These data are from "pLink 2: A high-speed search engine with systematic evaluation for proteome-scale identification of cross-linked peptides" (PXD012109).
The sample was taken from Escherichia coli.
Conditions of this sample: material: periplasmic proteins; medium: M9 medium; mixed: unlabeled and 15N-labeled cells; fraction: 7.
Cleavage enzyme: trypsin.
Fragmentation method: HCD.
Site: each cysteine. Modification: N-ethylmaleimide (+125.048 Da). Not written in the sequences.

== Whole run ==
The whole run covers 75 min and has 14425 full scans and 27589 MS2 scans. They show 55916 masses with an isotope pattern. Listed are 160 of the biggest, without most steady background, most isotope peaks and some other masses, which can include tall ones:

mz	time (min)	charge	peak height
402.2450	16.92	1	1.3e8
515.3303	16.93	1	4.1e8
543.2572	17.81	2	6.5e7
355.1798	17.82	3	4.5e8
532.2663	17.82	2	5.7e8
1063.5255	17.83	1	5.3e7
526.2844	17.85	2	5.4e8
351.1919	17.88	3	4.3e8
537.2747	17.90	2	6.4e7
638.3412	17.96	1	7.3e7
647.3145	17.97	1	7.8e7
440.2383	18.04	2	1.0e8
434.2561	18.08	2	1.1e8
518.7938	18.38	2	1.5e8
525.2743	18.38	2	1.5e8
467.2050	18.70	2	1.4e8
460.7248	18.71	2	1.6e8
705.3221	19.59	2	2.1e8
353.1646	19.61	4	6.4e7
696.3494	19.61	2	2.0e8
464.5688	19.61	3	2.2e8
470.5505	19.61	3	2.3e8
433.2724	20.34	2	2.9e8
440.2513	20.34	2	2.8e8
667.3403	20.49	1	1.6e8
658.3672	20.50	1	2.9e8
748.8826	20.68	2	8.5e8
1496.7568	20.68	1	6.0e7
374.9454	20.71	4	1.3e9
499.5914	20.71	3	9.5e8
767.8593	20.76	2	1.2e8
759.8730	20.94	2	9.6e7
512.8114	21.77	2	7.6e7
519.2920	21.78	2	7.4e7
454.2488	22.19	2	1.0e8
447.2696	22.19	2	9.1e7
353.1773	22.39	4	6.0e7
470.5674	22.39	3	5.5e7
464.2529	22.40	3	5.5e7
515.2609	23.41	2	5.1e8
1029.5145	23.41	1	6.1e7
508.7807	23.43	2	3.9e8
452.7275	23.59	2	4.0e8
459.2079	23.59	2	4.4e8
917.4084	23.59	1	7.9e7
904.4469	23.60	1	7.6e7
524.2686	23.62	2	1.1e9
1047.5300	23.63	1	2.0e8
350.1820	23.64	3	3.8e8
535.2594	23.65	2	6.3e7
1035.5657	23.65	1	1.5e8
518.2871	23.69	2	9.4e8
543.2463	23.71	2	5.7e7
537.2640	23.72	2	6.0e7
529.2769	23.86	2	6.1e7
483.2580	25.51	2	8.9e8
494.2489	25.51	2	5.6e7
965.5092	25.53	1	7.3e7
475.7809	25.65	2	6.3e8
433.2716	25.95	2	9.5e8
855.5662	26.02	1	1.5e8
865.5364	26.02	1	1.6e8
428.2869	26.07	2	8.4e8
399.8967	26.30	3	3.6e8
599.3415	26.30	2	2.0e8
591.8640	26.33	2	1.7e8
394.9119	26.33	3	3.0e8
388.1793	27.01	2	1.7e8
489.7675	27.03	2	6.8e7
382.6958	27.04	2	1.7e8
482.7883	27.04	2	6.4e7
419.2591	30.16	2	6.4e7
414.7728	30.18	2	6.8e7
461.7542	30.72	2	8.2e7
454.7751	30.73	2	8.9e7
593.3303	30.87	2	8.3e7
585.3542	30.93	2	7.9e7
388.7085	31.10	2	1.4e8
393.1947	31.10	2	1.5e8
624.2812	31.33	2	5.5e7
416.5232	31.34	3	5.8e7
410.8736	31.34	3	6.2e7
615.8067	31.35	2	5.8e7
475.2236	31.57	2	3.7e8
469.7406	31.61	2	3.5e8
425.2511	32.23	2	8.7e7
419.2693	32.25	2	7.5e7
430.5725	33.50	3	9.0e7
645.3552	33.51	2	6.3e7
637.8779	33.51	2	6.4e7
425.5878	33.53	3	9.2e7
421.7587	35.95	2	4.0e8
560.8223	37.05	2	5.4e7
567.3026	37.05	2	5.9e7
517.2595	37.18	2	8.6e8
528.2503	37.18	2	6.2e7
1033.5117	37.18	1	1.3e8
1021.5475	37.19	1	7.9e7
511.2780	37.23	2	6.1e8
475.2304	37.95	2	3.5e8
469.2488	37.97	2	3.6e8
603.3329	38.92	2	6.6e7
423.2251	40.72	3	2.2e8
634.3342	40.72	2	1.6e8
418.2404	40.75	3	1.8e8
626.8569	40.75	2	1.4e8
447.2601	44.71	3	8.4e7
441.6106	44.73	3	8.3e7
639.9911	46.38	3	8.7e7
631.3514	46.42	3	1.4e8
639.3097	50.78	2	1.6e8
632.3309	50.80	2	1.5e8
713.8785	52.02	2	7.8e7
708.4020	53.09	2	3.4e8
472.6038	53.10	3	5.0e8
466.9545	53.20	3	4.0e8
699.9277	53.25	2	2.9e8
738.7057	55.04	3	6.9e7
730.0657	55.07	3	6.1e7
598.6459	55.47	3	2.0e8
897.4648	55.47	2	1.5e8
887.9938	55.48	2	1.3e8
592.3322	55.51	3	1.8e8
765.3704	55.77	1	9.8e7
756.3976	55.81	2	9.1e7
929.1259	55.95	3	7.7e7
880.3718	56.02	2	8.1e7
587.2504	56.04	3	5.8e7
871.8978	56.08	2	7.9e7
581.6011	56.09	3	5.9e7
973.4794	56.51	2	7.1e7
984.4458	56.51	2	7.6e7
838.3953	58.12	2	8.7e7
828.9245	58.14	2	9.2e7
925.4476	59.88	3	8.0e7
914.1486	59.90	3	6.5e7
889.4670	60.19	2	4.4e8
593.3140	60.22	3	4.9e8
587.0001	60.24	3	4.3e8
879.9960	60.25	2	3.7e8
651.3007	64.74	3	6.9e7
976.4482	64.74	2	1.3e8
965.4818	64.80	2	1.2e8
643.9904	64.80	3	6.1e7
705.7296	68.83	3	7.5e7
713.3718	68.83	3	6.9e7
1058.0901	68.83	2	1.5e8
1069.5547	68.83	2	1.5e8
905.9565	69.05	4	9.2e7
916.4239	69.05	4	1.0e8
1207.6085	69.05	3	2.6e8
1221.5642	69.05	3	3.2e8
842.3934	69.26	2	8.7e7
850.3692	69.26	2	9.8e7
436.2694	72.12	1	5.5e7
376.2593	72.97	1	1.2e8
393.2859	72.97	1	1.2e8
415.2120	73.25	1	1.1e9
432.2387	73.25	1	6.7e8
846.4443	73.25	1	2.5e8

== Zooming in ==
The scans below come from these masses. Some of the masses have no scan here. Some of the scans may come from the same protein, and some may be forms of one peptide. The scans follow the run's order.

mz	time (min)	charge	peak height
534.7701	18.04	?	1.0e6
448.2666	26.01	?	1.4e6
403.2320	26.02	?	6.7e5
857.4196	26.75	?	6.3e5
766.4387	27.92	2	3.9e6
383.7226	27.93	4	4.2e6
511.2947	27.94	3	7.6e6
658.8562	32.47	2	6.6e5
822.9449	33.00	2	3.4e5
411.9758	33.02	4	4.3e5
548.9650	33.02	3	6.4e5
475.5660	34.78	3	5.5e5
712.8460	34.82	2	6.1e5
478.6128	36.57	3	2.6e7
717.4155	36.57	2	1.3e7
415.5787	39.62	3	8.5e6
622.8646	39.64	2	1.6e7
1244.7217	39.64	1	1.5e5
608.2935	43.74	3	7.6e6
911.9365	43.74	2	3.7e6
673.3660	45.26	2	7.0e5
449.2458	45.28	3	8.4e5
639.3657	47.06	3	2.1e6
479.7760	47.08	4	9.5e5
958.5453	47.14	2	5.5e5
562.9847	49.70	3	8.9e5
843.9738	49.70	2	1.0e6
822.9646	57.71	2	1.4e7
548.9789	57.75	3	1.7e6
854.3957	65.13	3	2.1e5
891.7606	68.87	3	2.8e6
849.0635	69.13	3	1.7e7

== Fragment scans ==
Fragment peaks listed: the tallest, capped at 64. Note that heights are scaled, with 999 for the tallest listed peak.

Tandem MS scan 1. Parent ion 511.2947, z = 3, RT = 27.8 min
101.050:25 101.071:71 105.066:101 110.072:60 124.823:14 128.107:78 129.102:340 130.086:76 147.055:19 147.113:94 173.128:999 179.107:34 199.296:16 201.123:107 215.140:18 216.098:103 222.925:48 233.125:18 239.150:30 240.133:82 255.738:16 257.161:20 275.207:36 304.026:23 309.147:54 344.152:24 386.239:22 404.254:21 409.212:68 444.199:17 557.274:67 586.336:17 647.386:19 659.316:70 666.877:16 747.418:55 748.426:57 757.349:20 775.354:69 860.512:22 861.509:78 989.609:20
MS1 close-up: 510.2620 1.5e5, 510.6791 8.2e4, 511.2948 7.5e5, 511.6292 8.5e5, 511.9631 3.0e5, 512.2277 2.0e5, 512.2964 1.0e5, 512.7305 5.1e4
Explained peaks:
  147.11 y1 +K
  275.21 y2 +K
  404.25 y3 +E
  747.42 y6 +TLE
  860.51 y7 +I
  201.12 b2 +SI
  129.10 y1-H2O
  130.09 y1-NH3
  386.24 y3-H2O
  173.13 a2
  215.14 internal-IT
  216.10 internal-SQ
  257.16 internal-QK
  101.07 Imm-Q
Best match: SISQQKITLEEKK - 0.99
Source protein: Intermembrane phospholipid transport system binding protein MlaC (mlaC, P0ADV7)

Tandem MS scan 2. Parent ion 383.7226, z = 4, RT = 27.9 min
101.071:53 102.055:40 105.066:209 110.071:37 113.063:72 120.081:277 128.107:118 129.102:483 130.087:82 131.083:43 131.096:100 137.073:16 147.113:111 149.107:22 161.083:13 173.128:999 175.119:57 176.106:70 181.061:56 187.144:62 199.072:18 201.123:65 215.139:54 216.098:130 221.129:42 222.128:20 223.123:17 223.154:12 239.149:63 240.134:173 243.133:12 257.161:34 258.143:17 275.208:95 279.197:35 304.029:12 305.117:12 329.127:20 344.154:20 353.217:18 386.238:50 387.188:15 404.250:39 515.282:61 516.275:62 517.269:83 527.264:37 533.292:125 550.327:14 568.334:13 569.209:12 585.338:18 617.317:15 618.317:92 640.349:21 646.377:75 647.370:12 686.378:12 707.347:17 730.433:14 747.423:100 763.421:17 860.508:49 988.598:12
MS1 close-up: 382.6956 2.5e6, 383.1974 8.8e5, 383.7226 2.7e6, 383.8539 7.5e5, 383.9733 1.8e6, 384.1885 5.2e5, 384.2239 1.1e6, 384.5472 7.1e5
The same neutral mass as scan 1, in a different charge state and at about the same time. Recurring here: that scan's b2, y1, y2, y3, y6 and y7.
Explained peaks:
  147.11 y1 +K
  275.21 y2 +K
  404.25 y3 +E
  533.29 y4 +E
  646.38 y5 +L
  747.42 y6 +T
  860.51 y7 +I
  988.60 y8 +K
  201.12 b2 +SI
  129.10 y1-H2O
  130.09 y1-NH3
  386.24 y3-H2O
  515.28 y4-H2O
  258.14 y4-H2O²⁺
  173.13 a2
  187.14 internal-IT-CO
  215.14 internal-IT
  216.10 internal-SQ
  243.13 internal-LE
  257.16 internal-QK
  344.15 internal-SQQ
  387.19 internal-EEK
  101.07 Imm-Q
  102.06 Imm-E
Best match: SISQQKITLEEKK - 0.99
Source protein: Intermembrane phospholipid transport system binding protein MlaC (mlaC, P0ADV7)

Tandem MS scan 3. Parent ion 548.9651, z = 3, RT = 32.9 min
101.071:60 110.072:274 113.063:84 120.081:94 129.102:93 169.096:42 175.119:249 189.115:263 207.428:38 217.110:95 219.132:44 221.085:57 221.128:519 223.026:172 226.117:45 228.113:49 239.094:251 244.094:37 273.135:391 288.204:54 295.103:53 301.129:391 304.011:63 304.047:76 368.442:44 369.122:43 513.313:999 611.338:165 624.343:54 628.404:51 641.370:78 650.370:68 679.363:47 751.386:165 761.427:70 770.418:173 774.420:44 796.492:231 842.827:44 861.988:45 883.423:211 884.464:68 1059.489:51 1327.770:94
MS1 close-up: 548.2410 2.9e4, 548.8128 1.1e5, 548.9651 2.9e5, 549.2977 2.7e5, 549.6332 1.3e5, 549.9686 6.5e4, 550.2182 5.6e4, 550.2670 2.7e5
Explained peaks:
  175.12 y1 +R
  288.20 y2 +I
  513.31 y4 +PQ
  641.37 y5 +Q
  770.42 y6 +E
  884.46 y7 +N
  761.43 b6
  624.34 y5-NH3
  221.13 a2
  101.07 Imm-Q
  120.08 Imm-F
Best match: TFDRLKNEQPQIR - 0.99
Source protein: Intermembrane phospholipid transport system binding protein MlaC (mlaC, P0ADV7)

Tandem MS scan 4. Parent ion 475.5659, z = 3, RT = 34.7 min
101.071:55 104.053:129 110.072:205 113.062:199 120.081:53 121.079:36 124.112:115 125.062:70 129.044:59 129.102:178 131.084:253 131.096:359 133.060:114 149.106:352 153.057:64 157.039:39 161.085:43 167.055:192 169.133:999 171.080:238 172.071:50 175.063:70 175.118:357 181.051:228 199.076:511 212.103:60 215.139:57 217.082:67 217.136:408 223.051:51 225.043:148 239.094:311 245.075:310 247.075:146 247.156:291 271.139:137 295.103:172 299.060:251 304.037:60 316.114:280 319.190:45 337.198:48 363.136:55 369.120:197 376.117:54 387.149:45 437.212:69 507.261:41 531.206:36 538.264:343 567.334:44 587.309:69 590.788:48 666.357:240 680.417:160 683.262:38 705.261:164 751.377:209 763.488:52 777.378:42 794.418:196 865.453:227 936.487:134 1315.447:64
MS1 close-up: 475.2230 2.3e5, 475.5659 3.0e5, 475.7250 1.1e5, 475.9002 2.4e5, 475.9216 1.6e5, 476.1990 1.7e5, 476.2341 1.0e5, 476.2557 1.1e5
Explained peaks:
  175.12 y1 +R
  437.21 y3 +FD
  538.26 y4 +T
  666.36 y5 +K
  794.42 y6 +Q
  865.45 y7 +A
  936.49 y8 +A
  590.79 y10²⁺ +DE
  777.38 y6-NH3
  217.14 a2
  271.14 internal-AAQ
  316.11 internal-DEA
  376.12 internal-MDE
  387.15 internal-DEAA
  101.07 Imm-Q
  104.05 Imm-M
  120.08 Imm-F
Best match: LMDEAAQKTFDR - 0.99
Source protein: Intermembrane phospholipid transport system binding protein MlaC (mlaC, P0ADV7)

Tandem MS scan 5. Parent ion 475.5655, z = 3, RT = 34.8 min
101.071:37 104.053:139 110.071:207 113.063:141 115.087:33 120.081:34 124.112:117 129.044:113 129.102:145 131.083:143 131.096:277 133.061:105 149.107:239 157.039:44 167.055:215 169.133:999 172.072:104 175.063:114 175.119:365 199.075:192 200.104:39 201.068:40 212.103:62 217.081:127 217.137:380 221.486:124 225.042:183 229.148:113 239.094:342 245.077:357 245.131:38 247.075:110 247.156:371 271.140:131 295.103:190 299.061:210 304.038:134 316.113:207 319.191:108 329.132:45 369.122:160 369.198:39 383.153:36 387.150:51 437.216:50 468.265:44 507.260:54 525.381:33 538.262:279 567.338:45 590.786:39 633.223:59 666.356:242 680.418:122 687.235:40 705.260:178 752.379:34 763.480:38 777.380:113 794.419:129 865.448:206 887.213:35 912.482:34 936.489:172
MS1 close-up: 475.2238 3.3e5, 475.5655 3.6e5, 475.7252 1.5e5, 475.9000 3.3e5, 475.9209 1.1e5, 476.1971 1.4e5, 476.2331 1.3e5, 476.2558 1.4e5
Same precursor as scan 4 and at about the same time. Shared peaks include scan 4's y1, y3, y4, y5, y6, y7, y8 and y10²⁺.
Explained peaks:
  175.12 y1 +R
  437.22 y3 +FD
  538.26 y4 +T
  666.36 y5 +K
  794.42 y6 +Q
  865.45 y7 +A
  936.49 y8 +A
  590.79 y10²⁺ +DE
  245.13 b2 +LM
  777.38 y6-NH3
  217.14 a2
  271.14 internal-AAQ
  316.11 internal-DEA
  387.15 internal-DEAA
  101.07 Imm-Q
  104.05 Imm-M
  120.08 Imm-F
Best match: LMDEAAQKTFDR - 0.99
Source protein: Intermembrane phospholipid transport system binding protein MlaC (mlaC, P0ADV7)

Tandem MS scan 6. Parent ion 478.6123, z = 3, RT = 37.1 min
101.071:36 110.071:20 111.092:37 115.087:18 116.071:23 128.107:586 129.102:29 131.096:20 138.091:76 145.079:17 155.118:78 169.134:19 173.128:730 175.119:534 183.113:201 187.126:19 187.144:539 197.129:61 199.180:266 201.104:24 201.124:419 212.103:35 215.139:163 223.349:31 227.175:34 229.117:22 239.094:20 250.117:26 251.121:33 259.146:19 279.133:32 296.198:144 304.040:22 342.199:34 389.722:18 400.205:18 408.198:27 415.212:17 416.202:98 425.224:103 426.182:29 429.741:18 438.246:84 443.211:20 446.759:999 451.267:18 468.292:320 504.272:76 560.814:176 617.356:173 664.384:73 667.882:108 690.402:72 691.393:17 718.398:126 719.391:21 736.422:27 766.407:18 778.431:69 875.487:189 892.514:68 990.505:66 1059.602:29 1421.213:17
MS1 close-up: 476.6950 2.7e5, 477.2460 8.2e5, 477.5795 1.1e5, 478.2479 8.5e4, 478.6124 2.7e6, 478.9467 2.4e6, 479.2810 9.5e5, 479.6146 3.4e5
Explained peaks:
  175.12 y1 +R
  468.29 y4 +PPV
  892.51 y8
  446.76 y8²⁺
  504.27 y9²⁺ +D
  560.81 y10²⁺ +I
  617.36 y11²⁺ +I
  667.88 y12²⁺ +T
  201.12 b2 +VT
  451.27 y4-NH3
  664.38 y6-NH3
  778.43 y7-NH3
  389.72 y7-NH3²⁺
  875.49 y8-NH3
  438.25 y8-NH3²⁺
  990.51 y9-NH3
  183.11 b2-H2O
  296.20 b3-H2O
  173.13 a2
  169.13 internal-PV-CO
  187.14 internal-TI-CO
  197.13 internal-PV
  199.18 internal-II-CO
  212.10 internal-PN
  215.14 internal-TI
  227.18 internal-II
  229.12 internal-ID
  342.20 internal-IID
  425.22 internal-PNGR
Best match: VTIIDPNGRPPVR - 0.99
Source protein: Intermembrane phospholipid transport system binding protein MlaC (mlaC, P0ADV7)

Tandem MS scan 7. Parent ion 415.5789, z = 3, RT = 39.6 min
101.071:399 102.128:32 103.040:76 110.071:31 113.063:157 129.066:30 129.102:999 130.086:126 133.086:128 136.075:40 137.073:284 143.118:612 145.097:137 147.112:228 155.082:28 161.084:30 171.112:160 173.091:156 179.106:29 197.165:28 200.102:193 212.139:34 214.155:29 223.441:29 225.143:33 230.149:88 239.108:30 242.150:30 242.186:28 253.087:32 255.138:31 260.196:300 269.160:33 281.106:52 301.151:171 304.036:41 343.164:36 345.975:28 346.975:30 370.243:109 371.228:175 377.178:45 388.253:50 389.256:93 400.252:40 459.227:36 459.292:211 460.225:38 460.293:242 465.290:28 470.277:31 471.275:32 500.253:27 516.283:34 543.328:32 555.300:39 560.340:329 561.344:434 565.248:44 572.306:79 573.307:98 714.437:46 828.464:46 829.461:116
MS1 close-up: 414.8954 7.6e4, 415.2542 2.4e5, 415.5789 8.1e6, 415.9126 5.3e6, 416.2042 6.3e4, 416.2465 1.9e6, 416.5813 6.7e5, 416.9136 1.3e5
Explained peaks:
  147.11 y1 +K
  260.20 y2 +L
  388.25 y3 +Q
  459.29 y4 +A
  560.34 y5 +T
  230.15 b2 +TK
  400.25 b4 +GI
  572.31 b6 +DG
  129.10 y1-H2O
  130.09 y1-NH3
  242.19 y2-H2O
  370.24 y3-H2O
  371.23 y3-NH3
  212.14 b2-H2O
  269.16 b3-H2O
  301.15 internal-TAQ
  101.07 Imm-Q
Best match: TKGIDGLTAQLK - 0.99
Source protein: Intermembrane phospholipid transport system binding protein MlaC (mlaC, P0ADV7)

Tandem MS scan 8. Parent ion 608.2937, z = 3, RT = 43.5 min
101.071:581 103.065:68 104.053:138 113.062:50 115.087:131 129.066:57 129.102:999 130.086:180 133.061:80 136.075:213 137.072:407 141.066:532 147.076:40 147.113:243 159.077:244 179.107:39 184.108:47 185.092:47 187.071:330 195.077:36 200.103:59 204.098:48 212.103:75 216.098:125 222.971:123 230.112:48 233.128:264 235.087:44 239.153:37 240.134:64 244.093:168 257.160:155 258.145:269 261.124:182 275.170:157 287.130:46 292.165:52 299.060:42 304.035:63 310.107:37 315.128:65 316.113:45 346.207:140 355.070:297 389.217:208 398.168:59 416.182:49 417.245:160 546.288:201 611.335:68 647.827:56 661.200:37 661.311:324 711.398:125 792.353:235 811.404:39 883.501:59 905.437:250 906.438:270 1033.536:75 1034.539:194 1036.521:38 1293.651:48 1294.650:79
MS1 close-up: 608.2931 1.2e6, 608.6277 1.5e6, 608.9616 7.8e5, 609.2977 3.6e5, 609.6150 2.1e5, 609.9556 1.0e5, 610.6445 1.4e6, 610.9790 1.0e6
Explained peaks:
  147.11 y1 +K
  275.17 y2 +Q
  346.21 y3 +A
  417.25 y4 +A
  546.29 y5 +E
  661.31 y6 +D
  792.35 y7 +M
  905.44 y8 +L
  1033.54 y9 +K
  1293.65 y11 +PY
  187.07 b2 +AD
  315.13 b3 +Q
  416.18 b4 +T
  129.10 y1-H2O
  130.09 y1-NH3
  257.16 y2-H2O
  258.15 y2-NH3
  398.17 b4-H2O
  159.08 a2
  287.13 a3
  316.11 internal-DEA
  389.22 internal-PYK
  101.07 Imm-Q
  104.05 Imm-M
  136.08 Imm-Y
  906.44 y8 13C
Best match: ADQTNPYKLMDEAAQK - 0.99
Source protein: Intermembrane phospholipid transport system binding protein MlaC (mlaC, P0ADV7)

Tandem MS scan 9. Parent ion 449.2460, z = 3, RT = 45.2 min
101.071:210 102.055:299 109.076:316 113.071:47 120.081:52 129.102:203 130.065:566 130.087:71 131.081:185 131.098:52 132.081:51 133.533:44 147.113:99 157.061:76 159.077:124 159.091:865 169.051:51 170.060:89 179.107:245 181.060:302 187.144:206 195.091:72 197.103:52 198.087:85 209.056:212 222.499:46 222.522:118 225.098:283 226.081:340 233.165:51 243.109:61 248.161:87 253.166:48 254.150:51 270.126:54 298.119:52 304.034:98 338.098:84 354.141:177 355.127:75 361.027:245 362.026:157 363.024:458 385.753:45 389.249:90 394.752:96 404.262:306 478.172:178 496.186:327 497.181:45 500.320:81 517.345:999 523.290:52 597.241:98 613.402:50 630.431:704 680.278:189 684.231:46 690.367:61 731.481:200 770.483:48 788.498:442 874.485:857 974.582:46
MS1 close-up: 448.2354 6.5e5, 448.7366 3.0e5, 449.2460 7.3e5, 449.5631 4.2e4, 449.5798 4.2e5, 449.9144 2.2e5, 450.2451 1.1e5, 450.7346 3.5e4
Explained peaks:
  147.11 y1 +K
  248.16 y2 +T
  404.26 y3 +R
  517.35 y4 +L
  630.43 y5 +L
  731.48 y6 +T
  788.50 y7 +G
  394.75 y7²⁺
  974.58 y8 +W
  243.11 b2 +QN
  129.10 y1-H2O
  130.09 y1-NH3
  500.32 y4-NH3
  613.40 y5-NH3
  770.48 y7-H2O
  385.75 y7-H2O²⁺
  225.10 b2-H2O
  226.08 b2-NH3
  354.14 b3-H2O
  355.13 b3-NH3
  597.24 b5-H2O
  101.07 a1
  131.08 internal-GT-CO
  159.08 internal-GT
  102.06 Imm-E
  159.09 Imm-W
Best match: QNEWGTLLRTK - 0.99
Source protein: Intermembrane phospholipid transport system binding protein MlaC (mlaC, P0ADV7)

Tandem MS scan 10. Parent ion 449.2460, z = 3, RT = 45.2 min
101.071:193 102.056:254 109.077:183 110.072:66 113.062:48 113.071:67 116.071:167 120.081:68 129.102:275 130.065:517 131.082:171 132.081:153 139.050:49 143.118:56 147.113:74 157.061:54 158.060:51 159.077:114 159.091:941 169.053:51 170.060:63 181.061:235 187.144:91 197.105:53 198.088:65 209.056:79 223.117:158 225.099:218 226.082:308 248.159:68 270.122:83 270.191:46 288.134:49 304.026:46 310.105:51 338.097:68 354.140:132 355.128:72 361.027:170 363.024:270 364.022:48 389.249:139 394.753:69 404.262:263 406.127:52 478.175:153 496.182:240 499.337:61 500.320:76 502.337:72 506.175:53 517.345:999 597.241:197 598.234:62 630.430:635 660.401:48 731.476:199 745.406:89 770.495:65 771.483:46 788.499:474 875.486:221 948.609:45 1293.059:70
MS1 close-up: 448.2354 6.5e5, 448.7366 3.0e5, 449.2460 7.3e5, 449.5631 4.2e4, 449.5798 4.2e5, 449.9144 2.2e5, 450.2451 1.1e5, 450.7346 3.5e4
Same precursor as scan 9 and at about the same time. The peaks in common include scan 9's y1, y2, y3, y4, y5, y6, y7 and y7²⁺.
Explained peaks:
  147.11 y1 +K
  248.16 y2 +T
  404.26 y3 +R
  517.35 y4 +L
  630.43 y5 +L
  731.48 y6 +T
  788.50 y7 +G
  394.75 y7²⁺
  129.10 y1-H2O
  116.07 y2-NH3²⁺
  499.34 y4-H2O
  500.32 y4-NH3
  770.50 y7-H2O
  225.10 b2-H2O
  226.08 b2-NH3
  354.14 b3-H2O
  355.13 b3-NH3
  597.24 b5-H2O
  101.07 a1
  131.08 internal-GT-CO
  159.08 internal-GT
  270.19 internal-LR
  102.06 Imm-E
  159.09 Imm-W
Best match: QNEWGTLLRTK - 0.99
Source protein: Intermembrane phospholipid transport system binding protein MlaC (mlaC, P0ADV7)

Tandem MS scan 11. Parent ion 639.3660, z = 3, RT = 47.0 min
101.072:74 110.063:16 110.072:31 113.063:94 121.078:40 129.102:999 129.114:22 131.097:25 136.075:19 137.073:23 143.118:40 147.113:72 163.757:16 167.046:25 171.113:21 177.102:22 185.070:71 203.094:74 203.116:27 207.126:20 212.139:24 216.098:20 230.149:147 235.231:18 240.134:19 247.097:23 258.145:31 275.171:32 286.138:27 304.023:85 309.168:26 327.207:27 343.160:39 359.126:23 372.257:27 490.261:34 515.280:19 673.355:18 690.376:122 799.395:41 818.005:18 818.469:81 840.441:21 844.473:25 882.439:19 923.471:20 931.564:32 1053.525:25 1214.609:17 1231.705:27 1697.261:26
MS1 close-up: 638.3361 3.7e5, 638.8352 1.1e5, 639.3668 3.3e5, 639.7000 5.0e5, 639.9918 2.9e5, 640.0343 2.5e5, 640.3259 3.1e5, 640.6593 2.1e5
Against scan 7, this peptide measures about 671.36 Da heavier. The peaks in common include scan 7's b2 and y1. Shifted by that mass: that scan's y2 to 931.56 (y8 here), y5 to 1231.71 (y11 here).
Explained peaks:
  147.11 y1 +K
  275.17 y2 +Q
  490.26 y4 +SQ
  690.38 y6 +SI
  818.47 y7 +K
  931.56 y8 +L
  1231.71 y11 +TAQ
  230.15 b2 +TK
  515.28 b5 +GID
  258.15 b5²⁺
  129.10 y1-H2O
  673.36 y6-NH3
  212.14 b2-H2O
  840.44 b9-NH3
  286.14 internal-GID
  343.16 internal-GIDG
  101.07 Imm-Q
Best match: TKGIDGLTAQLKSISQQK - 0.99
Source protein: Intermembrane phospholipid transport system binding protein MlaC (mlaC, P0ADV7)

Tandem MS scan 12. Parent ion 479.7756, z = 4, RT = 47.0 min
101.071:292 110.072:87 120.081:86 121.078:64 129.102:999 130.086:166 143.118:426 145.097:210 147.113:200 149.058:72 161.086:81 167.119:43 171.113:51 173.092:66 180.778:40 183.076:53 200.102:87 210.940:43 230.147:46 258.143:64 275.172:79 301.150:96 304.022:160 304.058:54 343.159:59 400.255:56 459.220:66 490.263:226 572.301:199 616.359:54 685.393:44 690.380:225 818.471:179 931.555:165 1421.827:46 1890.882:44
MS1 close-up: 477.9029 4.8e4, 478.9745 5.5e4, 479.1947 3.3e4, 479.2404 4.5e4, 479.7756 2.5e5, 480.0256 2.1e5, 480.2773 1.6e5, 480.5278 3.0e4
Same neutral mass as scan 11, at another charge and at about the same time. Recurring here: scan 11's b2, b5²⁺, y1, y2, y4, y6, y7 and y8.
Explained peaks:
  147.11 y1 +K
  275.17 y2 +Q
  490.26 y4 +SQ
  690.38 y6 +SI
  818.47 y7 +K
  931.56 y8 +L
  616.36 y11²⁺ +TAQ
  230.15 b2 +TK
  400.26 b4 +GI
  258.14 b5²⁺ +D
  572.30 b6 +G
  685.39 b7 +L
  129.10 y1-H2O
  130.09 y1-NH3
  301.15 internal-TAQ
  343.16 internal-GIDG
  101.07 Imm-Q
Best match: TKGIDGLTAQLKSISQQK - 0.99
Source protein: Intermembrane phospholipid transport system binding protein MlaC (mlaC, P0ADV7)

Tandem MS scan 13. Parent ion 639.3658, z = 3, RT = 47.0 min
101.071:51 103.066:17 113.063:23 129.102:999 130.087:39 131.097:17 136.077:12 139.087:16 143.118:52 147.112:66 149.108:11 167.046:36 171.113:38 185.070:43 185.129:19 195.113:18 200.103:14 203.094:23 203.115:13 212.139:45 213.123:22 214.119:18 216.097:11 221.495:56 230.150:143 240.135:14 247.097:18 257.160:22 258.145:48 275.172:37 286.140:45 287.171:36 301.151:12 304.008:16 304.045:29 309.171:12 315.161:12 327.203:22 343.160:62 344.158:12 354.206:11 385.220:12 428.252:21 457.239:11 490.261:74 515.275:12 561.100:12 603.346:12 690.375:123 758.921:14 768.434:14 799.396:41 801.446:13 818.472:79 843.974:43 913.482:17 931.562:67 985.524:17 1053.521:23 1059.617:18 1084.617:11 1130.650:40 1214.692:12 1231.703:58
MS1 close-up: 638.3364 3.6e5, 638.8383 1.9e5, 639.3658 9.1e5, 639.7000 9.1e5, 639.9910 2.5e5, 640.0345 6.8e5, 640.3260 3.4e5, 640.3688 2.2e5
The same precursor as scan 11 and at about the same time. Recurring here: scan 11's b5²⁺, y1, y2, y4, y6, y7, y8 and y11.
Explained peaks:
  147.11 y1 +K
  275.17 y2 +Q
  490.26 y4 +SQ
  603.35 y5 +I
  690.38 y6 +S
  818.47 y7 +K
  931.56 y8 +L
  1059.62 y9 +Q
  1130.65 y10 +A
  1231.70 y11 +T
  758.92 y14²⁺ +DGL
  843.97 y16²⁺ +GI
  230.15 b2 +TK
  287.17 b3 +G
  515.28 b5 +ID
  258.15 b5²⁺
  985.52 b10
  129.10 y1-H2O
  130.09 y1-NH3
  257.16 y2-H2O
  385.22 y3-H2O
  801.45 y7-NH3
  1214.69 y11-NH3
  212.14 b2-H2O
  213.12 b2-NH3
  768.43 b8-H2O
  286.14 internal-GID
  301.15 internal-TAQ
  343.16 internal-GIDG
  344.16 internal-SQQ
  457.24 internal-ISQQ
  101.07 Imm-Q
Best match: TKGIDGLTAQLKSISQQK - 0.99
Source protein: Intermembrane phospholipid transport system binding protein MlaC (mlaC, P0ADV7)

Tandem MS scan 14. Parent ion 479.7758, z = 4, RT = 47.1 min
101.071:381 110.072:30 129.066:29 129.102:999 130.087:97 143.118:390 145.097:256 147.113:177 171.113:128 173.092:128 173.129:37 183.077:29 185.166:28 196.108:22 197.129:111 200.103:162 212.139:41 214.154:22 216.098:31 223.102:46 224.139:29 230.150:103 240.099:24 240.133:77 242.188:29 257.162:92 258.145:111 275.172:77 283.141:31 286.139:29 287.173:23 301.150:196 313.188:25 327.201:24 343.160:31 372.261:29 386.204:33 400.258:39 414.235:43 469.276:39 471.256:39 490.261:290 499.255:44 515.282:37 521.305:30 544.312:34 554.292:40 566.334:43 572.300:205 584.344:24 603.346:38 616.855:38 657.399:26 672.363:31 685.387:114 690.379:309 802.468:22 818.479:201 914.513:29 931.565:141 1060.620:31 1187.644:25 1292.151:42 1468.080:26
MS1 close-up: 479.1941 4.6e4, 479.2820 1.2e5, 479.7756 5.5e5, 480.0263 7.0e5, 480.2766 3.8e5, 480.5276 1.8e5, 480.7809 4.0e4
Same precursor as scan 12 and at about the same time. The peaks in common include scan 12's b6, b7, y1, y2, y4, y6, y7 and y8.
Explained peaks:
  147.11 y1 +K
  275.17 y2 +Q
  490.26 y4 +SQ
  603.35 y5 +I
  690.38 y6 +S
  818.48 y7 +K
  931.57 y8 +L
  230.15 b2 +TK
  287.17 b3 +G
  400.26 b4 +I
  515.28 b5 +D
  258.15 b5²⁺
  572.30 b6 +G
  685.39 b7 +L
  129.10 y1-H2O
  130.09 y1-NH3
  257.16 y2-H2O
  386.20 y3-NH3
  672.36 y6-H2O
  521.31 y9-H2O²⁺
  212.14 b2-H2O
  554.29 b6-H2O
  372.26 a4
  544.31 a6
  283.14 internal-TAQ-H2O
  286.14 internal-GID
  301.15 internal-TAQ
  313.19 internal-AQL
  343.16 internal-GIDG
  414.24 internal-KGID
  101.07 Imm-Q
Best match: TKGIDGLTAQLKSISQQK - 0.99
Source protein: Intermembrane phospholipid transport system binding protein MlaC (mlaC, P0ADV7)

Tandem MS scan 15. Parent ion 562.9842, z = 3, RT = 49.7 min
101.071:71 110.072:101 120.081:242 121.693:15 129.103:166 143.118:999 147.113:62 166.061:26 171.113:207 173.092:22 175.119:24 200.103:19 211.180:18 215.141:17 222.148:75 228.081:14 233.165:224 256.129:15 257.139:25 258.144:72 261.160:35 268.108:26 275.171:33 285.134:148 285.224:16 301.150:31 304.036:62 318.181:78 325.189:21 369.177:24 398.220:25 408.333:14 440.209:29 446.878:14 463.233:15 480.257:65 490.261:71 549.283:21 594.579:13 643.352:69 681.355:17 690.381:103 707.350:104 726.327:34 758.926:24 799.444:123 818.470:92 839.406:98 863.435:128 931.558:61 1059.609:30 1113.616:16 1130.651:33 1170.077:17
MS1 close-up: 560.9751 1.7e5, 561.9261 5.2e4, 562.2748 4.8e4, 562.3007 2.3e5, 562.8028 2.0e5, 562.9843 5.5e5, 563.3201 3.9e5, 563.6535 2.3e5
Against scan 12, this peptide measures about 229.14 Da lighter. Recurring here: scan 12's y1, y2, y4, y6, y7 and y8. Moved by the same mass: that scan's b4 to 171.11 (b2 here).
Explained peaks:
  147.11 y1 +K
  275.17 y2 +Q
  490.26 y4 +SQ
  690.38 y6 +SI
  818.47 y7 +K
  931.56 y8 +L
  1059.61 y9 +Q
  1130.65 y10 +A
  758.93 y14²⁺
  171.11 b2 +GI
  129.10 y1-H2O
  1113.62 y10-NH3
  143.12 a2
  258.14 a3
  173.09 internal-TA
  200.10 internal-AQ
  215.14 internal-LT
  301.15 internal-TAQ
  101.07 Imm-Q
Best match: GIDGLTAQLKSISQQK - 0.99
Source protein: Intermembrane phospholipid transport system binding protein MlaC (mlaC, P0ADV7)

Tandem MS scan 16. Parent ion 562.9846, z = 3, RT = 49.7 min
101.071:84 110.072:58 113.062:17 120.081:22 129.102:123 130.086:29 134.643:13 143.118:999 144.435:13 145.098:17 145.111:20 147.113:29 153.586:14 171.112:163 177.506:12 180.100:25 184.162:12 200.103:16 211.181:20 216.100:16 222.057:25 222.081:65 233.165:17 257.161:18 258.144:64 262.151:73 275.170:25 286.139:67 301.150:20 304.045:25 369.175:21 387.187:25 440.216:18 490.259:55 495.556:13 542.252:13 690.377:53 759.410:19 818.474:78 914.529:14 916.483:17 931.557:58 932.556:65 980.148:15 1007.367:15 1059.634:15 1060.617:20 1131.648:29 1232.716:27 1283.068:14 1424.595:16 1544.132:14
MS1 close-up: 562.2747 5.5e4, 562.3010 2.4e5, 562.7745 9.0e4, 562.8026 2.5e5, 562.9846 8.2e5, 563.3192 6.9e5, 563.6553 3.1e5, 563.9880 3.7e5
Same precursor as scan 15 and at about the same time. Shared peaks include that scan's b2, y1, y2, y4, y6, y7 and y8.
Explained peaks:
  147.11 y1 +K
  275.17 y2 +Q
  490.26 y4 +SQ
  690.38 y6 +SI
  818.47 y7 +K
  931.56 y8 +L
  171.11 b2 +GI
  286.14 b3 +D
  129.10 y1-H2O
  130.09 y1-NH3
  257.16 y2-H2O
  914.53 y8-NH3
  143.12 a2
  258.14 a3
  200.10 internal-AQ
  216.10 internal-SQ
  301.15 internal-TAQ
  387.19 internal-DGLT
  101.07 Imm-Q
  932.56 y8 13C
Best match: GIDGLTAQLKSISQQK - 0.99
Source protein: Intermembrane phospholipid transport system binding protein MlaC (mlaC, P0ADV7)

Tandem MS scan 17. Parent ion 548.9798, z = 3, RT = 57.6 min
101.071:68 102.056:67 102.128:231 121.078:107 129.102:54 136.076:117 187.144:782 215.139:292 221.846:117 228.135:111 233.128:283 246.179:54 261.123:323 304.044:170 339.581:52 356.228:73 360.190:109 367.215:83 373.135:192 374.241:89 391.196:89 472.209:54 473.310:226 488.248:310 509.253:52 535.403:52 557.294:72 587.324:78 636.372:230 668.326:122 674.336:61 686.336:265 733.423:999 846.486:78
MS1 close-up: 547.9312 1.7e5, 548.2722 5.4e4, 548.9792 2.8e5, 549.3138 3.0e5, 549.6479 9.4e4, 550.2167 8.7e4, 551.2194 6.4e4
Explained peaks:
  246.18 y2 +VK
  374.24 y3 +Q
  473.31 y4 +V
  636.37 y5 +Y
  733.42 y6 +P
  367.22 y6²⁺
  215.14 b2 +TI
  557.29 b5 +VDQ
  686.34 b6 +E
  129.10 y1-H2O
  356.23 y3-H2O
  668.33 b6-H2O
  187.14 a2
  228.14 internal-VQ
  233.13 internal-PY-CO
  261.12 internal-PY
  360.19 internal-PYV
  373.14 internal-DQE
  391.20 internal-YVQ
  488.25 internal-PYVQ
  587.32 internal-PYVQV
  101.07 Imm-Q
  102.06 Imm-E
  136.08 Imm-Y
Best match: TIVDQELLPYVQVK - 0.99
Source protein: Intermembrane phospholipid transport system binding protein MlaC (mlaC, P0ADV7)

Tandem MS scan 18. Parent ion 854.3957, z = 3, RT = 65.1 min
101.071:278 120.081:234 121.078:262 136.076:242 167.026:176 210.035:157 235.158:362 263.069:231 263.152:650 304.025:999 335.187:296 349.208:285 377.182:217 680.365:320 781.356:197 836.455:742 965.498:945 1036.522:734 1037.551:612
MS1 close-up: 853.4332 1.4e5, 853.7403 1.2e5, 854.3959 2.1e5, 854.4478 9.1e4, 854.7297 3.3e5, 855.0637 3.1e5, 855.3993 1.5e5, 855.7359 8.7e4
Explained peaks:
  349.21 y3 +TTK
  680.37 y6 +SMI
  836.46 y8 +GV
  965.50 y9 +E
  263.07 internal-DM[+15.9949]
  101.07 Imm-Q
  136.08 Imm-Y
Best match: NSQTGNWQAYDM[+15.9949]IAEGVSMITTK - 0.60
Source protein: Intermembrane phospholipid transport system binding protein MlaC (mlaC, P0ADV7), if the peptide is right

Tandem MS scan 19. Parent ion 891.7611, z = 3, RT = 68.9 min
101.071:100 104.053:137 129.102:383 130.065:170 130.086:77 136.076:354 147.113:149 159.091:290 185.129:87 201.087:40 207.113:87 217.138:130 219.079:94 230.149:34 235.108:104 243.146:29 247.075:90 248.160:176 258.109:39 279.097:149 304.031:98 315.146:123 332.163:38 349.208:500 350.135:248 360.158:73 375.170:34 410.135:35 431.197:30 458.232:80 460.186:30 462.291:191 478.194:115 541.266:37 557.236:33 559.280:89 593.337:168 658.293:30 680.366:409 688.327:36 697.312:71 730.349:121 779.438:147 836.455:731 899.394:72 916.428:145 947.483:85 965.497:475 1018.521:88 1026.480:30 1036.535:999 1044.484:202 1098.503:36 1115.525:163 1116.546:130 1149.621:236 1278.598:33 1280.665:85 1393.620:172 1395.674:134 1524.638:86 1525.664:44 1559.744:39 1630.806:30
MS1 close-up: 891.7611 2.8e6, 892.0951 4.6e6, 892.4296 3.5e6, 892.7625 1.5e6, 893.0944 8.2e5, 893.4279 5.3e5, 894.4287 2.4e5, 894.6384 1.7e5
Explained peaks:
  147.11 y1 +K
  248.16 y2 +T
  349.21 y3 +T
  462.29 y4 +I
  593.34 y5 +M
  680.37 y6 +S
  779.44 y7 +V
  836.46 y8 +G
  965.50 y9 +E
  1036.54 y10 +A
  1149.62 y11 +I
  1280.67 y12 +M
  1395.67 y13 +D
  243.15 b2 +KN
  458.23 b4 +SQ
  559.28 b5 +T
  730.35 b7 +GN
  916.43 b8 +W
  1044.48 b9 +Q
  1115.53 b10 +A
  1278.60 b11 +Y
  1393.62 b12 +D
  697.31 b12²⁺
  1524.64 b13 +M
  129.10 y1-H2O
  130.09 y1-NH3
  230.15 y2-H2O
  947.48 y9-H2O
  1018.52 y10-H2O
  899.39 b8-NH3
  1026.48 b9-H2O
  1098.50 b10-NH3
  185.13 internal-IA
  201.09 internal-AE
  207.11 internal-AY-CO
  219.08 internal-SM
  235.11 internal-AY
  247.08 internal-DM
  258.11 internal-AEG
  279.10 internal-YD
  315.15 internal-WQ
  332.16 internal-SMI
  350.14 internal-AYD
  360.16 internal-DMI
  375.17 internal-GVSM
  410.14 internal-YDM
  431.20 internal-DMIA
  478.19 internal-QAYD
  101.07 Imm-Q
  104.05 Imm-M
  136.08 Imm-Y
  159.09 Imm-W
Best match: KNSQTGNWQAYDMIAEGVSMITTK - 0.99
Source protein: Intermembrane phospholipid transport system binding protein MlaC (mlaC, P0ADV7)

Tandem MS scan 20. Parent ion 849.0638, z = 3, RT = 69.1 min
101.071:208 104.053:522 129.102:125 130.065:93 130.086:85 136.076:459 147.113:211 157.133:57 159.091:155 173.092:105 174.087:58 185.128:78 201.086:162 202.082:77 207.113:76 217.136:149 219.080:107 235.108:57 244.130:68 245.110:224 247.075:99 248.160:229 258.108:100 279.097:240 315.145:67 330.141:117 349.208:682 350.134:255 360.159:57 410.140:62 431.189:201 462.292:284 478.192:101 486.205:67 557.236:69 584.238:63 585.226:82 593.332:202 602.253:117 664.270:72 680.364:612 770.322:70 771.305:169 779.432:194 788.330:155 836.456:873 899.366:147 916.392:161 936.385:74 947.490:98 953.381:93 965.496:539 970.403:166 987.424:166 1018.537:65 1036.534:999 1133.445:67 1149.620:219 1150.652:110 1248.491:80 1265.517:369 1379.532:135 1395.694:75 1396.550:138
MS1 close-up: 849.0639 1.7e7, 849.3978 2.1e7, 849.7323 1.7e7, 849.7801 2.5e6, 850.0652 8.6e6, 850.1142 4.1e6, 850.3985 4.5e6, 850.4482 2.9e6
Against scan 19, this peptide measures about 128.09 Da lighter. The peaks in common include scan 19's y5, y6, y7, y8, y9, y10, y11 and y13. Moved by the same mass: scan 19's b4 to 330.14 (b3 here), b5 to 431.19 (b4 here), b7 to 602.25 (b6 here), b8 to 788.33 (b7 here), b9 to 916.39 (b8 here).
Explained peaks:
  147.11 y1 +K
  248.16 y2 +T
  349.21 y3 +T
  462.29 y4 +I
  593.33 y5 +M
  680.36 y6 +S
  779.43 y7 +V
  836.46 y8 +G
  965.50 y9 +E
  1036.53 y10 +A
  1149.62 y11 +I
  1395.69 y13 +DM
  202.08 b2 +NS
  330.14 b3 +Q
  431.19 b4 +T
  602.25 b6 +GN
  788.33 b7 +W
  916.39 b8 +Q
  987.42 b9 +A
  1265.52 b11 +YD
  1396.55 b12 +M
  129.10 y1-H2O
  130.09 y1-NH3
  947.49 y9-H2O
  584.24 b6-H2O
  585.23 b6-NH3
  770.32 b7-H2O
  771.31 b7-NH3
  899.37 b8-NH3
  970.40 b9-NH3
  1248.49 b11-NH3
  1379.53 b12-NH3
  174.09 a2
  157.13 internal-IA-CO
  173.09 internal-AE-CO
  185.13 internal-IA
  201.09 internal-AE
  207.11 internal-AY-CO
  219.08 internal-SM
  235.11 internal-AY
  244.13 internal-GVS
  247.08 internal-DM
  258.11 internal-AEG
  279.10 internal-YD
  315.15 internal-WQ
  350.13 internal-AYD
  360.16 internal-DMI
  410.14 internal-YDM
  478.19 internal-QAYD
  101.07 Imm-Q
  104.05 Imm-M
  136.08 Imm-Y
  159.09 Imm-W
Best match: NSQTGNWQAYDMIAEGVSMITTK - 0.99
Source protein: Intermembrane phospholipid transport system binding protein MlaC (mlaC, P0ADV7)

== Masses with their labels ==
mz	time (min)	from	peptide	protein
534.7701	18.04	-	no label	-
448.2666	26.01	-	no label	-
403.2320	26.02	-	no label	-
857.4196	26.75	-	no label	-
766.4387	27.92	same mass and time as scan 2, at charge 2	SISQQKITLEEKK	mlaC
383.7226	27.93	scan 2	SISQQKITLEEKK	mlaC
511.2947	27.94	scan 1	SISQQKITLEEKK	mlaC
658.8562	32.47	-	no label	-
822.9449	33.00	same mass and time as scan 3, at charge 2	TFDRLKNEQPQIR	mlaC
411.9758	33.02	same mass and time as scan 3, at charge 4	TFDRLKNEQPQIR	mlaC
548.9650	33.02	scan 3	TFDRLKNEQPQIR	mlaC
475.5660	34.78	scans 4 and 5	LMDEAAQKTFDR	mlaC
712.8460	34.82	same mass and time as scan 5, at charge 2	LMDEAAQKTFDR	mlaC
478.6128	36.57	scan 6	VTIIDPNGRPPVR	mlaC
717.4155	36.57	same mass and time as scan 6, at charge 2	VTIIDPNGRPPVR	mlaC
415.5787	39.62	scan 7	TKGIDGLTAQLK	mlaC
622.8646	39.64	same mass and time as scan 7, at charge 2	TKGIDGLTAQLK	mlaC
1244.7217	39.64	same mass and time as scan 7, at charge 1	TKGIDGLTAQLK	mlaC
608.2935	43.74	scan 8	ADQTNPYKLMDEAAQK	mlaC
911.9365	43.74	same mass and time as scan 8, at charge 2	ADQTNPYKLMDEAAQK	mlaC
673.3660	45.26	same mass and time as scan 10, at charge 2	QNEWGTLLRTK	mlaC
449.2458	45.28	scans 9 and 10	QNEWGTLLRTK	mlaC
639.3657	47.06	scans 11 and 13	TKGIDGLTAQLKSISQQK	mlaC
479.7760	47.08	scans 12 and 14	TKGIDGLTAQLKSISQQK	mlaC
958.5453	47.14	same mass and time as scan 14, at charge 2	TKGIDGLTAQLKSISQQK	mlaC
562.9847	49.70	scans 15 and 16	GIDGLTAQLKSISQQK	mlaC
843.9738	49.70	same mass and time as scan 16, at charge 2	GIDGLTAQLKSISQQK	mlaC
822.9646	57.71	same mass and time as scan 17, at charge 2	TIVDQELLPYVQVK	mlaC
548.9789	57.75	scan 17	TIVDQELLPYVQVK	mlaC
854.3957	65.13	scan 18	NSQTGNWQAYDM[+15.9949]IAEGVSMITTK (uncertain)	mlaC, if the peptide is right
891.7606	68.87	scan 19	KNSQTGNWQAYDMIAEGVSMITTK	mlaC
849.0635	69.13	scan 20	NSQTGNWQAYDMIAEGVSMITTK	mlaC

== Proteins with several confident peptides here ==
- Scans 1, 2, 3, 4, 5, 6, 7, 8, 9, 10, 11, 12, 13, 14, 15, 16, 17, 19 and 20: 12 peptides of Intermembrane phospholipid transport system binding protein MlaC (mlaC, P0ADV7). These scans cover residues 22-50, 58-71, 135-147 and 154-211 of its 211 residues. Scan 18 may belong here too.